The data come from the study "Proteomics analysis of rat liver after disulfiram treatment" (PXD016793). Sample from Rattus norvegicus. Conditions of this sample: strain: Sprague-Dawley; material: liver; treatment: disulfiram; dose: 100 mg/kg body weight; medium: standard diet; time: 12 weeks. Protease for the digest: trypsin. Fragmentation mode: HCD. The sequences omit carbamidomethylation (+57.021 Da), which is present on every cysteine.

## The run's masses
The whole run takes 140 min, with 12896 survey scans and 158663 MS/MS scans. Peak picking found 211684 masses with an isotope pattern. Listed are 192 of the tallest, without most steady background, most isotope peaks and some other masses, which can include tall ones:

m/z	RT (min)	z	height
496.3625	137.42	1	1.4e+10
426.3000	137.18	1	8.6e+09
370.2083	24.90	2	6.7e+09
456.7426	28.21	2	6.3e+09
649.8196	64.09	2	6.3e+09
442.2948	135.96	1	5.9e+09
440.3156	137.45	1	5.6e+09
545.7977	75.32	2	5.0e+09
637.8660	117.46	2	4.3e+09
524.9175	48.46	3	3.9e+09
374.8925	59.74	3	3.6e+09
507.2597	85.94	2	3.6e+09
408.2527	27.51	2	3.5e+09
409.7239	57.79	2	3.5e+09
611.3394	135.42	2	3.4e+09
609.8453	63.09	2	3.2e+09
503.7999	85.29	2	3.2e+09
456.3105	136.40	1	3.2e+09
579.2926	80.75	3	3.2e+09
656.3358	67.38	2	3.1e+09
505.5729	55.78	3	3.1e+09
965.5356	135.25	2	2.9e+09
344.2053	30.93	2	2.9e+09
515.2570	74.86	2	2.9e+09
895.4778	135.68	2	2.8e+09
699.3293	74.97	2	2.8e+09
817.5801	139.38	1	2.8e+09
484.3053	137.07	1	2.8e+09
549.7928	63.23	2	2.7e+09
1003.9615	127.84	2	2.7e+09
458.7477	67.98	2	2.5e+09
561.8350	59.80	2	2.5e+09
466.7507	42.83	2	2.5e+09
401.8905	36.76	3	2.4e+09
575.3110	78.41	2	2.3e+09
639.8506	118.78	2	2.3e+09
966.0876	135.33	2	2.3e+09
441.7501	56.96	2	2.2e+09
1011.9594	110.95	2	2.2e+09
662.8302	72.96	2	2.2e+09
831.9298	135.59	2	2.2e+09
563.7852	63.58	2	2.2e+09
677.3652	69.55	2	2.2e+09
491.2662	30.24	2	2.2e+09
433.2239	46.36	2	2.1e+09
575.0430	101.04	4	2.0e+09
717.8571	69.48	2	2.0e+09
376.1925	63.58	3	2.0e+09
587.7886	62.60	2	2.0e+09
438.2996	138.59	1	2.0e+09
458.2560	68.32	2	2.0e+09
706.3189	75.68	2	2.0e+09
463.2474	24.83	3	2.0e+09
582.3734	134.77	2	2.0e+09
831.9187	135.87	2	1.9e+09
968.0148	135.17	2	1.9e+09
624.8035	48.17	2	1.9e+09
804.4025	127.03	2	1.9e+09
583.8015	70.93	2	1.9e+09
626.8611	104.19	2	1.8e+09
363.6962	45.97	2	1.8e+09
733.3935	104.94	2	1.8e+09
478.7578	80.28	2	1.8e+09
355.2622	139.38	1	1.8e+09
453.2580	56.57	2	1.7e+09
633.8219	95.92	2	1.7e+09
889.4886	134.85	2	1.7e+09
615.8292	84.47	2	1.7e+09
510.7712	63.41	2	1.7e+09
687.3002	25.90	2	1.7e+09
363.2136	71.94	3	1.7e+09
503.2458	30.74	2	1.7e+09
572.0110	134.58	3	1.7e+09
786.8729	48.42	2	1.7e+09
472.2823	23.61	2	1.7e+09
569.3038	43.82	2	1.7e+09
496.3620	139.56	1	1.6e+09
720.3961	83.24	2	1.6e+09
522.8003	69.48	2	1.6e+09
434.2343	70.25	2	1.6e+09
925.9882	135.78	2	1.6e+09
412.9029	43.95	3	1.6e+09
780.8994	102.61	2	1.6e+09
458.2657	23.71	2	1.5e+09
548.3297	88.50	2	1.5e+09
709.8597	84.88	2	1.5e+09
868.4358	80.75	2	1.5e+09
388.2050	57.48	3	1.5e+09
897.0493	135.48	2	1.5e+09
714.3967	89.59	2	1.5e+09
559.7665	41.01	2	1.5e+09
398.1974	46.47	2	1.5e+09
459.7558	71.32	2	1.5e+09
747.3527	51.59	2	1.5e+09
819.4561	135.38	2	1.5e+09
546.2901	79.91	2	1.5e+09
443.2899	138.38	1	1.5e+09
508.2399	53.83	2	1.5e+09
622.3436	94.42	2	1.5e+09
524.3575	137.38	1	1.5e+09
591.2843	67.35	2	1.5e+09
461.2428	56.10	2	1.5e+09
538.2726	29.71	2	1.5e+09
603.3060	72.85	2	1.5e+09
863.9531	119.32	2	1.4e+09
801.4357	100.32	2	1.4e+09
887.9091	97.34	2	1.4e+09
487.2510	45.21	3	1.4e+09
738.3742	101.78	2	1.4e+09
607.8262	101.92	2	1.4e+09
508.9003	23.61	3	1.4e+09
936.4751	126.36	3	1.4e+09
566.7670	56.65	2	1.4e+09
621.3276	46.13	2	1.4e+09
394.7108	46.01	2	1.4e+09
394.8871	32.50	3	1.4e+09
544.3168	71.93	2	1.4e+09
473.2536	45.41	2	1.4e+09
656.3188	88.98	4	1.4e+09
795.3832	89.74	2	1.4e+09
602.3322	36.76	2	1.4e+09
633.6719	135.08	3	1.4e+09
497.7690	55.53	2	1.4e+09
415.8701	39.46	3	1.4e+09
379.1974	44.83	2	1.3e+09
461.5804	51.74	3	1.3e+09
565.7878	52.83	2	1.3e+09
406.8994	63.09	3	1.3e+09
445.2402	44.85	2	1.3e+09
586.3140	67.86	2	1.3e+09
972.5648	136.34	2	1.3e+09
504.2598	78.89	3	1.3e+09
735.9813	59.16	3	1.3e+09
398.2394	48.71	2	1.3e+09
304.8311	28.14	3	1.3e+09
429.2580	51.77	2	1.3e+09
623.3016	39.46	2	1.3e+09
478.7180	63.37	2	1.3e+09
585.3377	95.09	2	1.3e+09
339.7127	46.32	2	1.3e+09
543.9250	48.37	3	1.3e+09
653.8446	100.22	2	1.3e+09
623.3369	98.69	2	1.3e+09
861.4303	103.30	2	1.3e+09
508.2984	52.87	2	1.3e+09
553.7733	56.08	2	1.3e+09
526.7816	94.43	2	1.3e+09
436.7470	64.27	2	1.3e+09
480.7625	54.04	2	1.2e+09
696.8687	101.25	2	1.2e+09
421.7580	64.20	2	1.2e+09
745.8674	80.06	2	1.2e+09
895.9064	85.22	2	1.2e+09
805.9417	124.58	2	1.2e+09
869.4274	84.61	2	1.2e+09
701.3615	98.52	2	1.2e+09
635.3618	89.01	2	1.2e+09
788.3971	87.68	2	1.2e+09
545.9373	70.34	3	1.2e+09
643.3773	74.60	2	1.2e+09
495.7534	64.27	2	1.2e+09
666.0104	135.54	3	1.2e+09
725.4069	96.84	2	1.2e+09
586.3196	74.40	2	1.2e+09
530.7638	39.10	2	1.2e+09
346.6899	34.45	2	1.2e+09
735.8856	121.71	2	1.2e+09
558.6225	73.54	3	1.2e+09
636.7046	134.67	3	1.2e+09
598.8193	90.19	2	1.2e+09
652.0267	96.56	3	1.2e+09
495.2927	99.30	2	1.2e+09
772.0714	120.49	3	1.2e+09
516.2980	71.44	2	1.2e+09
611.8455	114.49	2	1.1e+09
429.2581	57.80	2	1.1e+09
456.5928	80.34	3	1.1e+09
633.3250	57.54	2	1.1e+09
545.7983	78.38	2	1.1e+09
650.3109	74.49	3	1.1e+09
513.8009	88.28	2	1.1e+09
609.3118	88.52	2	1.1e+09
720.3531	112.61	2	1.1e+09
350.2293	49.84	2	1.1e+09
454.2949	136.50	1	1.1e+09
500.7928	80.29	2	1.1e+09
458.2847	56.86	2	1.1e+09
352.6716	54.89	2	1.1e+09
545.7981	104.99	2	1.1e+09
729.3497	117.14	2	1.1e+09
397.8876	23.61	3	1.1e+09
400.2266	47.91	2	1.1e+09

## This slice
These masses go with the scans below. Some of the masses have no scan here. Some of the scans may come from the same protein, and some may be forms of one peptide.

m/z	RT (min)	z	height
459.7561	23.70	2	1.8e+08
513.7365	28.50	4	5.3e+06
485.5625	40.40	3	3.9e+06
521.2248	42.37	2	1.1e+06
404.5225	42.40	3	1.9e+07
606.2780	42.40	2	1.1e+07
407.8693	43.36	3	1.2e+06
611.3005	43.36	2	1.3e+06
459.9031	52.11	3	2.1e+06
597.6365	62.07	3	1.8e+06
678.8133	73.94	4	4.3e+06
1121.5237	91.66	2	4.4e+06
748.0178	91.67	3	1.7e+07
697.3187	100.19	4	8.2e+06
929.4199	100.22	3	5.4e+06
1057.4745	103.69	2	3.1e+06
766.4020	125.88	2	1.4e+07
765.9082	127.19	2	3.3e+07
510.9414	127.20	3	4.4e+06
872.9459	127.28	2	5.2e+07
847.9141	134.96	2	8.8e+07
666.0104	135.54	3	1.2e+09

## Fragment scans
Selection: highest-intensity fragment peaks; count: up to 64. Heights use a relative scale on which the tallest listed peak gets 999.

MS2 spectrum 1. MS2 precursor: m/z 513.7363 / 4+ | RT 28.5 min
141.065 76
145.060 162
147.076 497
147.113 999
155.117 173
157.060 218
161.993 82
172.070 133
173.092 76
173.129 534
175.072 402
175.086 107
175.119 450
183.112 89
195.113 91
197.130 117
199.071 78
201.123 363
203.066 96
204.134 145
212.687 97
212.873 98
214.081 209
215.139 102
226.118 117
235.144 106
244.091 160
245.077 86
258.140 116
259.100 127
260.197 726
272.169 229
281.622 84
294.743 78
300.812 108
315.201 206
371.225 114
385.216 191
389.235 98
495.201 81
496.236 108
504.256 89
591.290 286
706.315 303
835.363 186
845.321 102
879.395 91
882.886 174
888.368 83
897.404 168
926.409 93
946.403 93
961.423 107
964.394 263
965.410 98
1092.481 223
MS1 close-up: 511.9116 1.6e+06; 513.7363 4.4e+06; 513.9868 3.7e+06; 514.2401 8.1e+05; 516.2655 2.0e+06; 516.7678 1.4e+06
Peak annotations: 147.113 y1 +K, 260.197 y2 +I, 389.235 y3 +E, 504.256 y4 +D, 591.290 y5 +S, 706.315 y6 +D, 835.363 y7 +E, 964.394 y8 +E, 1092.481 y9 +K, 882.886 y15(2+), 926.409 y16(2+) +S, 201.123 b2 +LS, 371.225 y3-H2O, 946.403 y8-H2O, 961.423 y17-NH3(2+), 183.112 b2-H2O, 888.368 b16-NH3(2+), 173.129 a2, 145.060 int. SG, 147.076 int. SS-CO, 157.060 int. SS-H2O, 172.070 int. GN, 175.072 int. SS, 203.066 int. DS, 244.091 int. NE, 245.077 int. ED, 259.100 int. SGN
Interpretation: LSSGNEEDKKEEDSDEIK
Confidence in the match: confident, 99%
From: Cysteine and histidine-rich domain-containing protein 1 (Chordc1, D4A4T9)

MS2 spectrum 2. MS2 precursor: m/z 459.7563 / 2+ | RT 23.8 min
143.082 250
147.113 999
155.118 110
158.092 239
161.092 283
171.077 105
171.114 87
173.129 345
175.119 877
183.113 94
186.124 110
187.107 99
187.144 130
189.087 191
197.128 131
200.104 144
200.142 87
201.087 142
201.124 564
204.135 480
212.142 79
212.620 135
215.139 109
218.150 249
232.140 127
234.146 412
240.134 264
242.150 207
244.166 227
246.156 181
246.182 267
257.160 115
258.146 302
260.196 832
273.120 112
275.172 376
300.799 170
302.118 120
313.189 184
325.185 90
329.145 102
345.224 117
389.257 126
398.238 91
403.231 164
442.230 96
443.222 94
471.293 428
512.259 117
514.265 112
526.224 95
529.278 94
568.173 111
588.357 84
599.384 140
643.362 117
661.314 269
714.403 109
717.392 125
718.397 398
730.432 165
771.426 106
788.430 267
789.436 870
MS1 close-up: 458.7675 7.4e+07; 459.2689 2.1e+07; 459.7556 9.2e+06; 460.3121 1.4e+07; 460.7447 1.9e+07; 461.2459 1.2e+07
Peak annotations: -
Interpretation: unknown

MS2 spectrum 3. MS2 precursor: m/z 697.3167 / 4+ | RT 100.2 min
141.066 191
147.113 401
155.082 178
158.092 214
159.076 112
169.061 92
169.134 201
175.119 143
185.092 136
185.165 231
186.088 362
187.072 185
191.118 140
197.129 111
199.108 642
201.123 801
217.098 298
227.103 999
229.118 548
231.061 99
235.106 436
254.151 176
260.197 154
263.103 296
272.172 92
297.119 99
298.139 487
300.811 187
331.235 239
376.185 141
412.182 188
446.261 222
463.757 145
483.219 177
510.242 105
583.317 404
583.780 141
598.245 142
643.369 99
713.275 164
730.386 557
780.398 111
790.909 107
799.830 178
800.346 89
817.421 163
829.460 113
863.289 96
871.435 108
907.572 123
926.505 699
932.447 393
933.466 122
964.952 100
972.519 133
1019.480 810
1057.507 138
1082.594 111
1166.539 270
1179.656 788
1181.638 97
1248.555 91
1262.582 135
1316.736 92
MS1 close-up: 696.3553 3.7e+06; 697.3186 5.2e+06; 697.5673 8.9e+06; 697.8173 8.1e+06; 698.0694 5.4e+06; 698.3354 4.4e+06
Peak annotations: 147.113 y1 +K, 260.197 y2 +L, 331.235 y3 +A, 446.261 y4 +D, 583.317 y5 +H, 730.386 y6 +F, 829.460 y7 +V, 926.505 y8 +P, 463.757 y8(2+), 1082.594 y10 +GV, 1179.656 y11 +P, 1316.736 y12 +H, 790.909 y14(2+) +TY, 1262.582 y23(2+), 263.103 b2 +FD, 235.106 a2, 254.151 int. PGV, 298.139 int. PEA, 412.182 int. PEAN, 483.219 int. PEANA, 598.245 int. PEANAD
Interpretation: FDPEANADDACTYHPGVPVFHDALK
Confidence in the match: confident, 99%
From: Cysteine and histidine-rich domain-containing protein 1 (Chordc1, D4A4T9)

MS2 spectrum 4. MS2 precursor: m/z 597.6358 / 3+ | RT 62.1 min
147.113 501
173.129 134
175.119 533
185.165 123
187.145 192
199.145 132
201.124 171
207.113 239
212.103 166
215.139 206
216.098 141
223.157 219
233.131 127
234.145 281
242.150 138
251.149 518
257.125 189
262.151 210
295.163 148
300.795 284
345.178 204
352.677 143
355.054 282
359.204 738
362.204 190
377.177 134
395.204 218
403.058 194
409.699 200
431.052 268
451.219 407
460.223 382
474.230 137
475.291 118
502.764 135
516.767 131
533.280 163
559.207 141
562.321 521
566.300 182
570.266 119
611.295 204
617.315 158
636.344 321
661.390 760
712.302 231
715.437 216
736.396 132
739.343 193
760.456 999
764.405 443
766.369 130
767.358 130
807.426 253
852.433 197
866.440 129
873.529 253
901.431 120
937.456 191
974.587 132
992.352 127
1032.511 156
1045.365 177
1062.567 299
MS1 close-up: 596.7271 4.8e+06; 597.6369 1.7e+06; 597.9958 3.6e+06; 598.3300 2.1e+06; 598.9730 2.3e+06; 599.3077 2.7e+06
Peak annotations: 175.119 y1 +R, 262.151 y2 +S, 359.204 y3 +P, 474.230 y4 +D, 611.295 y5 +H, 739.343 y6 +Q, 852.433 y7 +L, 1062.567 y9 +PL, 377.177 b3 +QTF, 212.103 b2-H2O, 460.223 b4-H2O, 712.302 b6-NH3
Interpretation: QTFTHNPLLQHDPSR
Confidence in the match: confident, 99%
From: OXA1L, mitochondrial inner membrane protein (Oxa1l, D3ZRH1)

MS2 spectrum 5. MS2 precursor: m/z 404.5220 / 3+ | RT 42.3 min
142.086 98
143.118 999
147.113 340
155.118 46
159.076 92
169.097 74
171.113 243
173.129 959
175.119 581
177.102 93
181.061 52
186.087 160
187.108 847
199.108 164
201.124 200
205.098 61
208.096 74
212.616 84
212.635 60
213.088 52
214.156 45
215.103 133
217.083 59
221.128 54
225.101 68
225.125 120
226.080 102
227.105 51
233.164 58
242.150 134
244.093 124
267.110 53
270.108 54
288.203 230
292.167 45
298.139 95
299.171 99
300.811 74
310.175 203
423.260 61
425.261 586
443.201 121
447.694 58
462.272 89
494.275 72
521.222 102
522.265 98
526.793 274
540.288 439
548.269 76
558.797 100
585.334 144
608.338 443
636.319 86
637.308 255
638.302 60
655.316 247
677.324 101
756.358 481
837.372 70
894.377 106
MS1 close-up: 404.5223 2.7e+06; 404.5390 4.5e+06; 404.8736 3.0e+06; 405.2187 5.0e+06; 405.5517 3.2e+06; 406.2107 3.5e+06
Peak annotations: 147.113 y1 +K, 310.175 y2 +Y, 677.324 y5 +HET, 894.377 y7 +GC, 447.694 y7(2+), 521.222 y8(2+) +F, 171.113 b2 +AV, 292.167 y2-H2O, 143.118 a2
Interpretation: AVFGCHETYK
Confidence in the match: confident, 99%
From: Beta-2-glycoprotein 1 (Apoh, P26644)

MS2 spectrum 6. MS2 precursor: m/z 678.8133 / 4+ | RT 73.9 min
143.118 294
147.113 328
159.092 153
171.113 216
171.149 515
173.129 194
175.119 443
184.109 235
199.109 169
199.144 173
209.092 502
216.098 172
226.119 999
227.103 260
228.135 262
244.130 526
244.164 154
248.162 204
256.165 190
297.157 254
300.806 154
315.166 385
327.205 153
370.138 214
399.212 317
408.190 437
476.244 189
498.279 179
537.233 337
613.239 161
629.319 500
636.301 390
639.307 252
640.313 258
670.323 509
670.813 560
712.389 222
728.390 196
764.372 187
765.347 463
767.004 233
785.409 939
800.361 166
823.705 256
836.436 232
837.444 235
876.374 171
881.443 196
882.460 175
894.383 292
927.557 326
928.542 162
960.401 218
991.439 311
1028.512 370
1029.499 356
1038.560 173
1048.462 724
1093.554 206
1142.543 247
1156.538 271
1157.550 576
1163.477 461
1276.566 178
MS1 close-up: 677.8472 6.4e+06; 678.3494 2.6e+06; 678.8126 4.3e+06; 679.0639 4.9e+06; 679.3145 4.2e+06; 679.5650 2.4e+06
Peak annotations: 147.113 y1 +K, 248.162 y2 +T, 408.190 y3 +C, 537.233 y4 +E, 636.301 y5 +V, 765.347 y6 +E, 894.383 y7 +E, 991.439 y8 +P, 1048.462 y9 +G, 1276.566 y11 +LD, 767.004 y19(3+), 823.705 y21(3+) +AV, 244.130 b2 +DK, 315.166 b3 +A, 876.374 y7-H2O, 226.119 b2-H2O, 227.103 b2-NH3, 297.157 b3-H2O, 199.109 b4-NH3(2+)
Interpretation: DKAVFGCHETYKLDGPEEVECTK
Confidence in the match: confident, 99%
From: Beta-2-glycoprotein 1 (Apoh, P26644)

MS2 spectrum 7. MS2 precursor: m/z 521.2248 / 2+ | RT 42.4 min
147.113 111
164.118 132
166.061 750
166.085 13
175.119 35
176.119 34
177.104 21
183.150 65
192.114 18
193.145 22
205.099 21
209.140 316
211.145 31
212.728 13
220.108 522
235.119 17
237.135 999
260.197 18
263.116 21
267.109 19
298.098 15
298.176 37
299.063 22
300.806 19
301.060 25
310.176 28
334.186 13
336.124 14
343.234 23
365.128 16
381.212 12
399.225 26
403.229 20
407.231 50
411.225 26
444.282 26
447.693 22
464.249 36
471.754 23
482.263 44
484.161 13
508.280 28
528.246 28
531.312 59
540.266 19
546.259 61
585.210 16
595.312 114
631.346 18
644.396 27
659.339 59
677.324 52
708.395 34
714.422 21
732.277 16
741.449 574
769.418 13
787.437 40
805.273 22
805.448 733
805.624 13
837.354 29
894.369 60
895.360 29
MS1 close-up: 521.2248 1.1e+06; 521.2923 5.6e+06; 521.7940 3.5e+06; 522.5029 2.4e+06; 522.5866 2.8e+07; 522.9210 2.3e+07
Relative to scan 5, the neutral mass is about 170.11 Da lighter. Shared peaks include scan 5's y1, y2, y5, y7 and y7(2+).
Peak annotations: 147.113 y1 +K, 310.176 y2 +Y, 411.225 y3 +T, 540.266 y4 +E, 677.324 y5 +H, 837.354 y6 +C, 894.369 y7 +G, 447.693 y7(2+), 205.099 b2 +FG, 365.128 b3 +C, 732.277 b6 +HET, 177.104 a2
Interpretation: FGCHETYK
Confidence in the match: probable, 90%
From: Beta-2-glycoprotein 1 (Apoh, P26644)

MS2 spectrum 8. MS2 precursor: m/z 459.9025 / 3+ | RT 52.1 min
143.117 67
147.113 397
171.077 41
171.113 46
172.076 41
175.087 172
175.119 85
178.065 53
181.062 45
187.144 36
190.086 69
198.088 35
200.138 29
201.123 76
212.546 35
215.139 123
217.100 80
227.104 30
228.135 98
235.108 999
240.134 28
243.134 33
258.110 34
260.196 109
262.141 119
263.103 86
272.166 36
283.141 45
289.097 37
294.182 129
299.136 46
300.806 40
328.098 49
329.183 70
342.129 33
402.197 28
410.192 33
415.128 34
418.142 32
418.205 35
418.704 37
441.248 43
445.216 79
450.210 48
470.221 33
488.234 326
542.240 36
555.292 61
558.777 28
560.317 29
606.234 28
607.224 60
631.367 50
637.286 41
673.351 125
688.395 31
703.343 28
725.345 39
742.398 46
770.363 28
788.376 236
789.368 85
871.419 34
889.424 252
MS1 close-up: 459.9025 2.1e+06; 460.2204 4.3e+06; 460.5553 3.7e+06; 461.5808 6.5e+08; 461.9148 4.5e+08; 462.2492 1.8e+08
Peak annotations: -
Interpretation: no peptide assigned

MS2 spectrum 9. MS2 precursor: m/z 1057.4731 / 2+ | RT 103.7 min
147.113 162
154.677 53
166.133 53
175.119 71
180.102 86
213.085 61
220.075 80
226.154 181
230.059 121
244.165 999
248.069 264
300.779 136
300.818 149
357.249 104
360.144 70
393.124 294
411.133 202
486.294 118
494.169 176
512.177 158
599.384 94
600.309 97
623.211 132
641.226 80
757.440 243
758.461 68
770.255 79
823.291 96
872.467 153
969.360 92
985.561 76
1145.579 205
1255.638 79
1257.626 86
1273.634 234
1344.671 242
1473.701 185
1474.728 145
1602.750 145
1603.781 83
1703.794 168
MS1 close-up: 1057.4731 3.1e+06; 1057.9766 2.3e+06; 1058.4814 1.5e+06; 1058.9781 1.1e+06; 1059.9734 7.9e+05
Peak annotations: 147.113 y1 +K, 244.165 y2 +P, 357.249 y3 +I, 486.294 y4 +E, 599.384 y5 +I, 757.440 y7 +GT, 872.467 y8 +D, 985.561 y9 +I, 1145.579 y10 +C, 1273.634 y11 +Q, 1344.671 y12 +A, 1473.701 y13 +E, 1602.750 y14 +E, 1703.794 y15 +T, 248.069 b2 +CS, 411.133 b3 +Y, 512.177 b4 +T, 641.226 b5 +E, 770.255 b6 +E, 969.360 b8 +AQ, 226.154 y2-H2O, 1255.638 y11-H2O, 230.059 b2-H2O, 393.124 b3-H2O, 494.169 b4-H2O, 623.211 b5-H2O, 823.291 b7-H2O, 220.075 a2
Interpretation: CSYTEEAQCIDGTIEIPK
Confidence in the match: confident, 99%
From: Beta-2-glycoprotein 1 (Apoh, P26644)

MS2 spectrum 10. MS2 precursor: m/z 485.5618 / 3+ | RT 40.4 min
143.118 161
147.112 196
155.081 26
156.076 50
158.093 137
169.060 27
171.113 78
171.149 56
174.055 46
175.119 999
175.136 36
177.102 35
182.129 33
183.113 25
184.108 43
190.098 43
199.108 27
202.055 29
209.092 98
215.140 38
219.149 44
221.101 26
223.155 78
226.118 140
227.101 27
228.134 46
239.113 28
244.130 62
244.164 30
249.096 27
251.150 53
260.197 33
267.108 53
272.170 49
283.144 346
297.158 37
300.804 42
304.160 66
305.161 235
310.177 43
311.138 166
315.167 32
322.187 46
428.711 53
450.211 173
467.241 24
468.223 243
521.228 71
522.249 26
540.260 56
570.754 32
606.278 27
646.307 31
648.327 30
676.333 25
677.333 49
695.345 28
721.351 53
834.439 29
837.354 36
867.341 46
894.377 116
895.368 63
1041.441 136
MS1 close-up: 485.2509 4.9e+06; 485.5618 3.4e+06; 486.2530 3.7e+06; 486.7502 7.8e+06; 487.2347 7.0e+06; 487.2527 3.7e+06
Relative to scan 5, this peptide measures about 243.12 Da heavier. Recurring here: scan 5's y1, y2, y5, y7 and y8(2+).
Peak annotations: 147.112 y1 +K, 310.177 y2 +Y, 540.260 y4 +ET, 677.333 y5 +H, 837.354 y6 +C, 894.377 y7 +G, 1041.441 y8 +F, 521.228 y8(2+), 570.754 y9(2+) +V, 606.278 y10(2+) +A, 244.130 b2 +DK, 315.167 b3 +A, 522.249 y4-H2O, 226.118 b2-H2O, 227.101 b2-NH3, 297.158 b3-H2O, 199.108 b4-NH3(2+)
Interpretation: DKAVFGCHETYK
Confidence in the match: confident, 99%
From: Beta-2-glycoprotein 1 (Apoh, P26644)

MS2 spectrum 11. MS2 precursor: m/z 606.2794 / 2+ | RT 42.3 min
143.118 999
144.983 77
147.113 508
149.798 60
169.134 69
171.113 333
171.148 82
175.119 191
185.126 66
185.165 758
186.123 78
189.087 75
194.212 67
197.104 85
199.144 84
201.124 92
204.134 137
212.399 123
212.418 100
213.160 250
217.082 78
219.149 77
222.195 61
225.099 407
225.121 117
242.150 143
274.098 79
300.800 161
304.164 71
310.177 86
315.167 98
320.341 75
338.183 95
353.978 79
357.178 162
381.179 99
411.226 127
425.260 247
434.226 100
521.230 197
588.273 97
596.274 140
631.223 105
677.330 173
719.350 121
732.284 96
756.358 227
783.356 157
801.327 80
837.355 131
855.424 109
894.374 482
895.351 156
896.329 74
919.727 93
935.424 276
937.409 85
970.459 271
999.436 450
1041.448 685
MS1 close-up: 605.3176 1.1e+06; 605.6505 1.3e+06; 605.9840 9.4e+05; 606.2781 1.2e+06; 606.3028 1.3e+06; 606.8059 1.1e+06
Same neutral mass as scan 5, at another charge and at about the same time. Shared peaks include scan 5's b2, y1, y2, y5, y7 and y8(2+).
Peak annotations: 147.113 y1 +K, 310.177 y2 +Y, 411.226 y3 +T, 677.330 y5 +HE, 837.355 y6 +C, 894.374 y7 +G, 1041.448 y8 +F, 521.230 y8(2+), 171.113 b2 +AV, 801.327 b7, 143.118 a2, 304.164 int. VFG
Interpretation: AVFGCHETYK
Confidence in the match: confident, 99%
From: Beta-2-glycoprotein 1 (Apoh, P26644)

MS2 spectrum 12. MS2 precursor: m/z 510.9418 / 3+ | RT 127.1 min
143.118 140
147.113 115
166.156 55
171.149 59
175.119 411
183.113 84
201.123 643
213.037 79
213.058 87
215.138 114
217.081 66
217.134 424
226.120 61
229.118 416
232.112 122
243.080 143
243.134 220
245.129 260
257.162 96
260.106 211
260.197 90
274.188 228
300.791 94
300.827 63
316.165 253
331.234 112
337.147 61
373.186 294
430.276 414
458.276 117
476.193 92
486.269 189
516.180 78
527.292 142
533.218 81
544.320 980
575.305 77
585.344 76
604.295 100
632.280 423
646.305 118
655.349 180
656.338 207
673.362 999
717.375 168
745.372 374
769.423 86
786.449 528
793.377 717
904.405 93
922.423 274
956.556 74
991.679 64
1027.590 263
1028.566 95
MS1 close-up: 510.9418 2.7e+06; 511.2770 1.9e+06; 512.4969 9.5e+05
Peak annotations: 175.119 y1 +R, 274.188 y2 +V, 430.276 y4 +GV, 544.320 y5 +N, 673.362 y6 +E, 786.449 y7 +L, 956.556 y9 +GI, 1027.590 y10 +A, 260.106 b2 +VC, 632.280 b6, 745.372 b7 +I, 257.162 y2-NH3, 527.292 y5-NH3, 655.349 y6-H2O, 656.338 y6-NH3, 769.423 y7-NH3, 232.112 a2, 604.295 a6, 717.375 a7, 215.138 int. LE-CO, 217.134 int. PF-CO, 243.134 int. LE, 245.129 int. PF, 316.165 int. PFA, 373.186 int. PFAG, 476.193 int. CPFA, 486.269 int. PFAGI
Interpretation: VCPFAGILENGVVR
Confidence in the match: confident, 99%
From: Beta-2-glycoprotein 1 (Apoh, P26644)

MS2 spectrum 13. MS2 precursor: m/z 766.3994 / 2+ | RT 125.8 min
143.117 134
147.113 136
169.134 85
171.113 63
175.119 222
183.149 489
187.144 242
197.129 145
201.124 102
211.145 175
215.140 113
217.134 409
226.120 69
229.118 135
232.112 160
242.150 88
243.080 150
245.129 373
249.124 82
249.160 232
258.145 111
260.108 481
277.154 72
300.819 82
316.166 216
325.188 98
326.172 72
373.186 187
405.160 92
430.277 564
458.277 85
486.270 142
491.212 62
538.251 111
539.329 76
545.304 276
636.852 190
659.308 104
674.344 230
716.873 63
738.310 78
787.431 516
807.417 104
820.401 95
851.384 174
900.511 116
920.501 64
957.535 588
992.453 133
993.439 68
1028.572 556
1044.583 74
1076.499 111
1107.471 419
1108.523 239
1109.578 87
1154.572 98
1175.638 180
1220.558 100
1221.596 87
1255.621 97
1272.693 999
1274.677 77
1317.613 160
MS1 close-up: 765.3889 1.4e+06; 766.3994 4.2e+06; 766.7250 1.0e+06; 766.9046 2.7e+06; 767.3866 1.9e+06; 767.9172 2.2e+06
Compared with scan 12, this peptide measures about 0.98 Da heavier. Recurring here: that scan's b2, y1 and y4. Moved by the same mass: scan 12's y5 to 545.304, y6 to 674.344, y7 to 787.431, y9 to 957.535, y10 to 1028.572.
Peak annotations: 175.119 y1 +R, 430.277 y4 +GVV, 545.304 y5 +N(deam), 674.344 y6 +E, 787.431 y7 +L, 900.511 y8 +I, 957.535 y9 +G, 1028.572 y10 +A, 1175.638 y11 +F, 1272.693 y12 +P, 636.852 y12(2+), 716.873 y13(2+) +C, 260.108 b2 +VC, 232.112 a2, 143.117 int. GI-CO, 171.113 int. GI, 217.134 int. PF-CO, 242.150 int. AGI, 245.129 int. PF, 316.166 int. PFA, 373.186 int. PFAG, 405.160 int. CPF, 486.270 int. PFAGI
Interpretation: VCPFAGILEN(deam)GVVR
Confidence in the match: confident, 99%
From: Beta-2-glycoprotein 1 (Apoh, P26644)

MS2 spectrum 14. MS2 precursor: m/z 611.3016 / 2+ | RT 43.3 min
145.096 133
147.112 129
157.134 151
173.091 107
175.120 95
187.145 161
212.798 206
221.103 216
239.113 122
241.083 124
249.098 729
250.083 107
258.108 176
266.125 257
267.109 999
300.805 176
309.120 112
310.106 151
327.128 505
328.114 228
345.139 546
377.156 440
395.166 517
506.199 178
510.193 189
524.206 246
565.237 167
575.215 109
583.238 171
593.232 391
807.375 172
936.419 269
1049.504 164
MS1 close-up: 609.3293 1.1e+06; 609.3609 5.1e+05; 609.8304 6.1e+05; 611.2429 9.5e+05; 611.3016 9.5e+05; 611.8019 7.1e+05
Peak annotations: 147.112 y1 +K, 807.375 y6, 936.419 y7 +E, 1049.504 y8 +I, 173.091 b2 +AT, 145.096 a2
Interpretation: ATIEMTHYQK
Confidence in the match: probable, 90%
From: OXA1L, mitochondrial inner membrane protein (Oxa1l, D3ZRH1)

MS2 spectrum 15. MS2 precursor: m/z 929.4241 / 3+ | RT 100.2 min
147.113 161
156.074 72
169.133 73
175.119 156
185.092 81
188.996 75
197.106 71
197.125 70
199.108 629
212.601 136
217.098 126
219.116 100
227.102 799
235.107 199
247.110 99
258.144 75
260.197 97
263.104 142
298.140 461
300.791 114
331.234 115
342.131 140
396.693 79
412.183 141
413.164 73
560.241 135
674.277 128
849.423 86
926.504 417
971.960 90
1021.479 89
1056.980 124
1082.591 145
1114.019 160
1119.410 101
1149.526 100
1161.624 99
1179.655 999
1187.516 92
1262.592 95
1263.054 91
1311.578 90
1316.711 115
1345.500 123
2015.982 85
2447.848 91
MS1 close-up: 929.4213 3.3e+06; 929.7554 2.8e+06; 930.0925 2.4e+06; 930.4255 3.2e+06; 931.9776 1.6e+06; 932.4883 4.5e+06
The same neutral mass as scan 3, in a different charge state and at about the same time. Recurring here: that scan's y1, y2, y3, y8, y10, y11, y12 and y23(2+).
Peak annotations: 147.113 y1 +K, 260.197 y2 +L, 331.234 y3 +A, 926.504 y8, 1082.591 y10 +GV, 1179.655 y11 +P, 1316.711 y12 +H, 1021.479 y18(2+), 1056.980 y19(2+) +A, 1114.019 y20(2+) +N, 1149.526 y21(2+) +A, 1262.592 y23(2+) +PE, 263.104 b2 +FD, 560.241 b5 +PEA, 674.277 b6 +N, 1161.624 y11-H2O, 1311.578 b24-H2O(2+), 235.107 a2, 199.108 int. PE-CO, 227.102 int. PE, 298.140 int. PEA, 342.131 int. DPE, 412.183 int. PEAN, 413.164 int. DPEA
Interpretation: FDPEANADDACTYHPGVPVFHDALK
Confidence in the match: confident, 99%
From: Cysteine and histidine-rich domain-containing protein 1 (Chordc1, D4A4T9)

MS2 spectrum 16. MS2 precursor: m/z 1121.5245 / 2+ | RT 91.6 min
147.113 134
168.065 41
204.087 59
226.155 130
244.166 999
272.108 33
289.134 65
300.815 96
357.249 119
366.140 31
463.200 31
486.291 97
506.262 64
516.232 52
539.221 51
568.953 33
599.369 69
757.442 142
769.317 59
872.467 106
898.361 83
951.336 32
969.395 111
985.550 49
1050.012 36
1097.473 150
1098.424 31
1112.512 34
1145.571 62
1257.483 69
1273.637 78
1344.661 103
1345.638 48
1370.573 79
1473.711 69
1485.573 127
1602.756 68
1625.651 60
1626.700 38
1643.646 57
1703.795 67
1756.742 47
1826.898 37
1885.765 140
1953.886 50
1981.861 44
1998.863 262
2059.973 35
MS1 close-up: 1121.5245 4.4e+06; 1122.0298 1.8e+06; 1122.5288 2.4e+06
Compared with scan 9, this peptide measures about 128.10 Da heavier. Shared peaks include that scan's y8, y9, y10, y11, y12, y13, y14 and y15. Moved by the same mass: scan 9's b5 to 769.317 (b6 here), b6 to 898.361 (b7 here), b8 to 1097.473 (b9 here).
Peak annotations: 147.113 y1 +K, 244.166 y2 +P, 357.249 y3 +I, 486.291 y4 +E, 599.369 y5 +I, 757.442 y7 +GT, 872.467 y8 +D, 985.550 y9 +I, 1145.571 y10 +C, 1273.637 y11 +Q, 1344.661 y12 +A, 1473.711 y13 +E, 1602.756 y14 +E, 1703.795 y15 +T, 1953.886 y17 +SY, 289.134 b2 +KC, 539.221 b4 +SY, 769.317 b6 +TE, 898.361 b7 +E, 969.395 b8 +A, 1097.473 b9 +Q, 1257.483 b10 +C, 1370.573 b11 +I, 1485.573 b12 +D, 1643.646 b14 +GT, 1756.742 b15 +I, 1885.765 b16 +E, 1998.863 b17 +I, 226.155 y2-H2O, 272.108 b2-NH3, 1625.651 b14-H2O, 1981.861 b17-NH3, 1112.512 p-H2O(2+)
Interpretation: KCSYTEEAQCIDGTIEIPK
Confidence in the match: confident, 99%
From: Beta-2-glycoprotein 1 (Apoh, P26644)

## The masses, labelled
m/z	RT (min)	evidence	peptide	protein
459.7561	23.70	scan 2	unknown	-
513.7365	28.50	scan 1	LSSGNEEDKKEEDSDEIK	Chordc1
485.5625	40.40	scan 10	DKAVFGCHETYK	Apoh
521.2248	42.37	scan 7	FGCHETYK	Apoh
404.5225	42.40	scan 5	AVFGCHETYK	Apoh
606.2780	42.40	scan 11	AVFGCHETYK	Apoh
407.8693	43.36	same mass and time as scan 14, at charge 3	ATIEMTHYQK	Oxa1l
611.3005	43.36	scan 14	ATIEMTHYQK	Oxa1l
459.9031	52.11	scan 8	unknown	-
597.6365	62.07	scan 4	QTFTHNPLLQHDPSR	Oxa1l
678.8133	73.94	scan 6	DKAVFGCHETYKLDGPEEVECTK	Apoh
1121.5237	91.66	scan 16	KCSYTEEAQCIDGTIEIPK	Apoh
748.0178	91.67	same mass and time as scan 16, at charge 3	KCSYTEEAQCIDGTIEIPK	Apoh
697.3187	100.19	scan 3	FDPEANADDACTYHPGVPVFHDALK	Chordc1
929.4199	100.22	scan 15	FDPEANADDACTYHPGVPVFHDALK	Chordc1
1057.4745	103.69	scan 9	CSYTEEAQCIDGTIEIPK	Apoh
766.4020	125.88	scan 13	VCPFAGILEN(deam)GVVR	Apoh
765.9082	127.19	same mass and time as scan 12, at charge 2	VCPFAGILENGVVR	Apoh
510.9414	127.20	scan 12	VCPFAGILENGVVR	Apoh
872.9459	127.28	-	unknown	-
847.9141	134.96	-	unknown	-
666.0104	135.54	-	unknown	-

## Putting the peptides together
- Scans 1, 3 and 15: 2 peptides of Cysteine and histidine-rich domain-containing protein 1 (Chordc1, D4A4T9). These scans cover residues 14-38 and 135-152 of its 331 residues.
- Scans 4 and 14: 2 peptides of OXA1L, mitochondrial inner membrane protein (Oxa1l, D3ZRH1). These scans cover residues 259-268 and 460-474 of its 499 residues.
- Scans 5, 6, 7, 9, 10, 11, 12, 13 and 16: 7 peptides of Beta-2-glycoprotein 1 (Apoh, P26644). These scans cover residues 35-48, 180-202 and 258-276 of its 297 residues.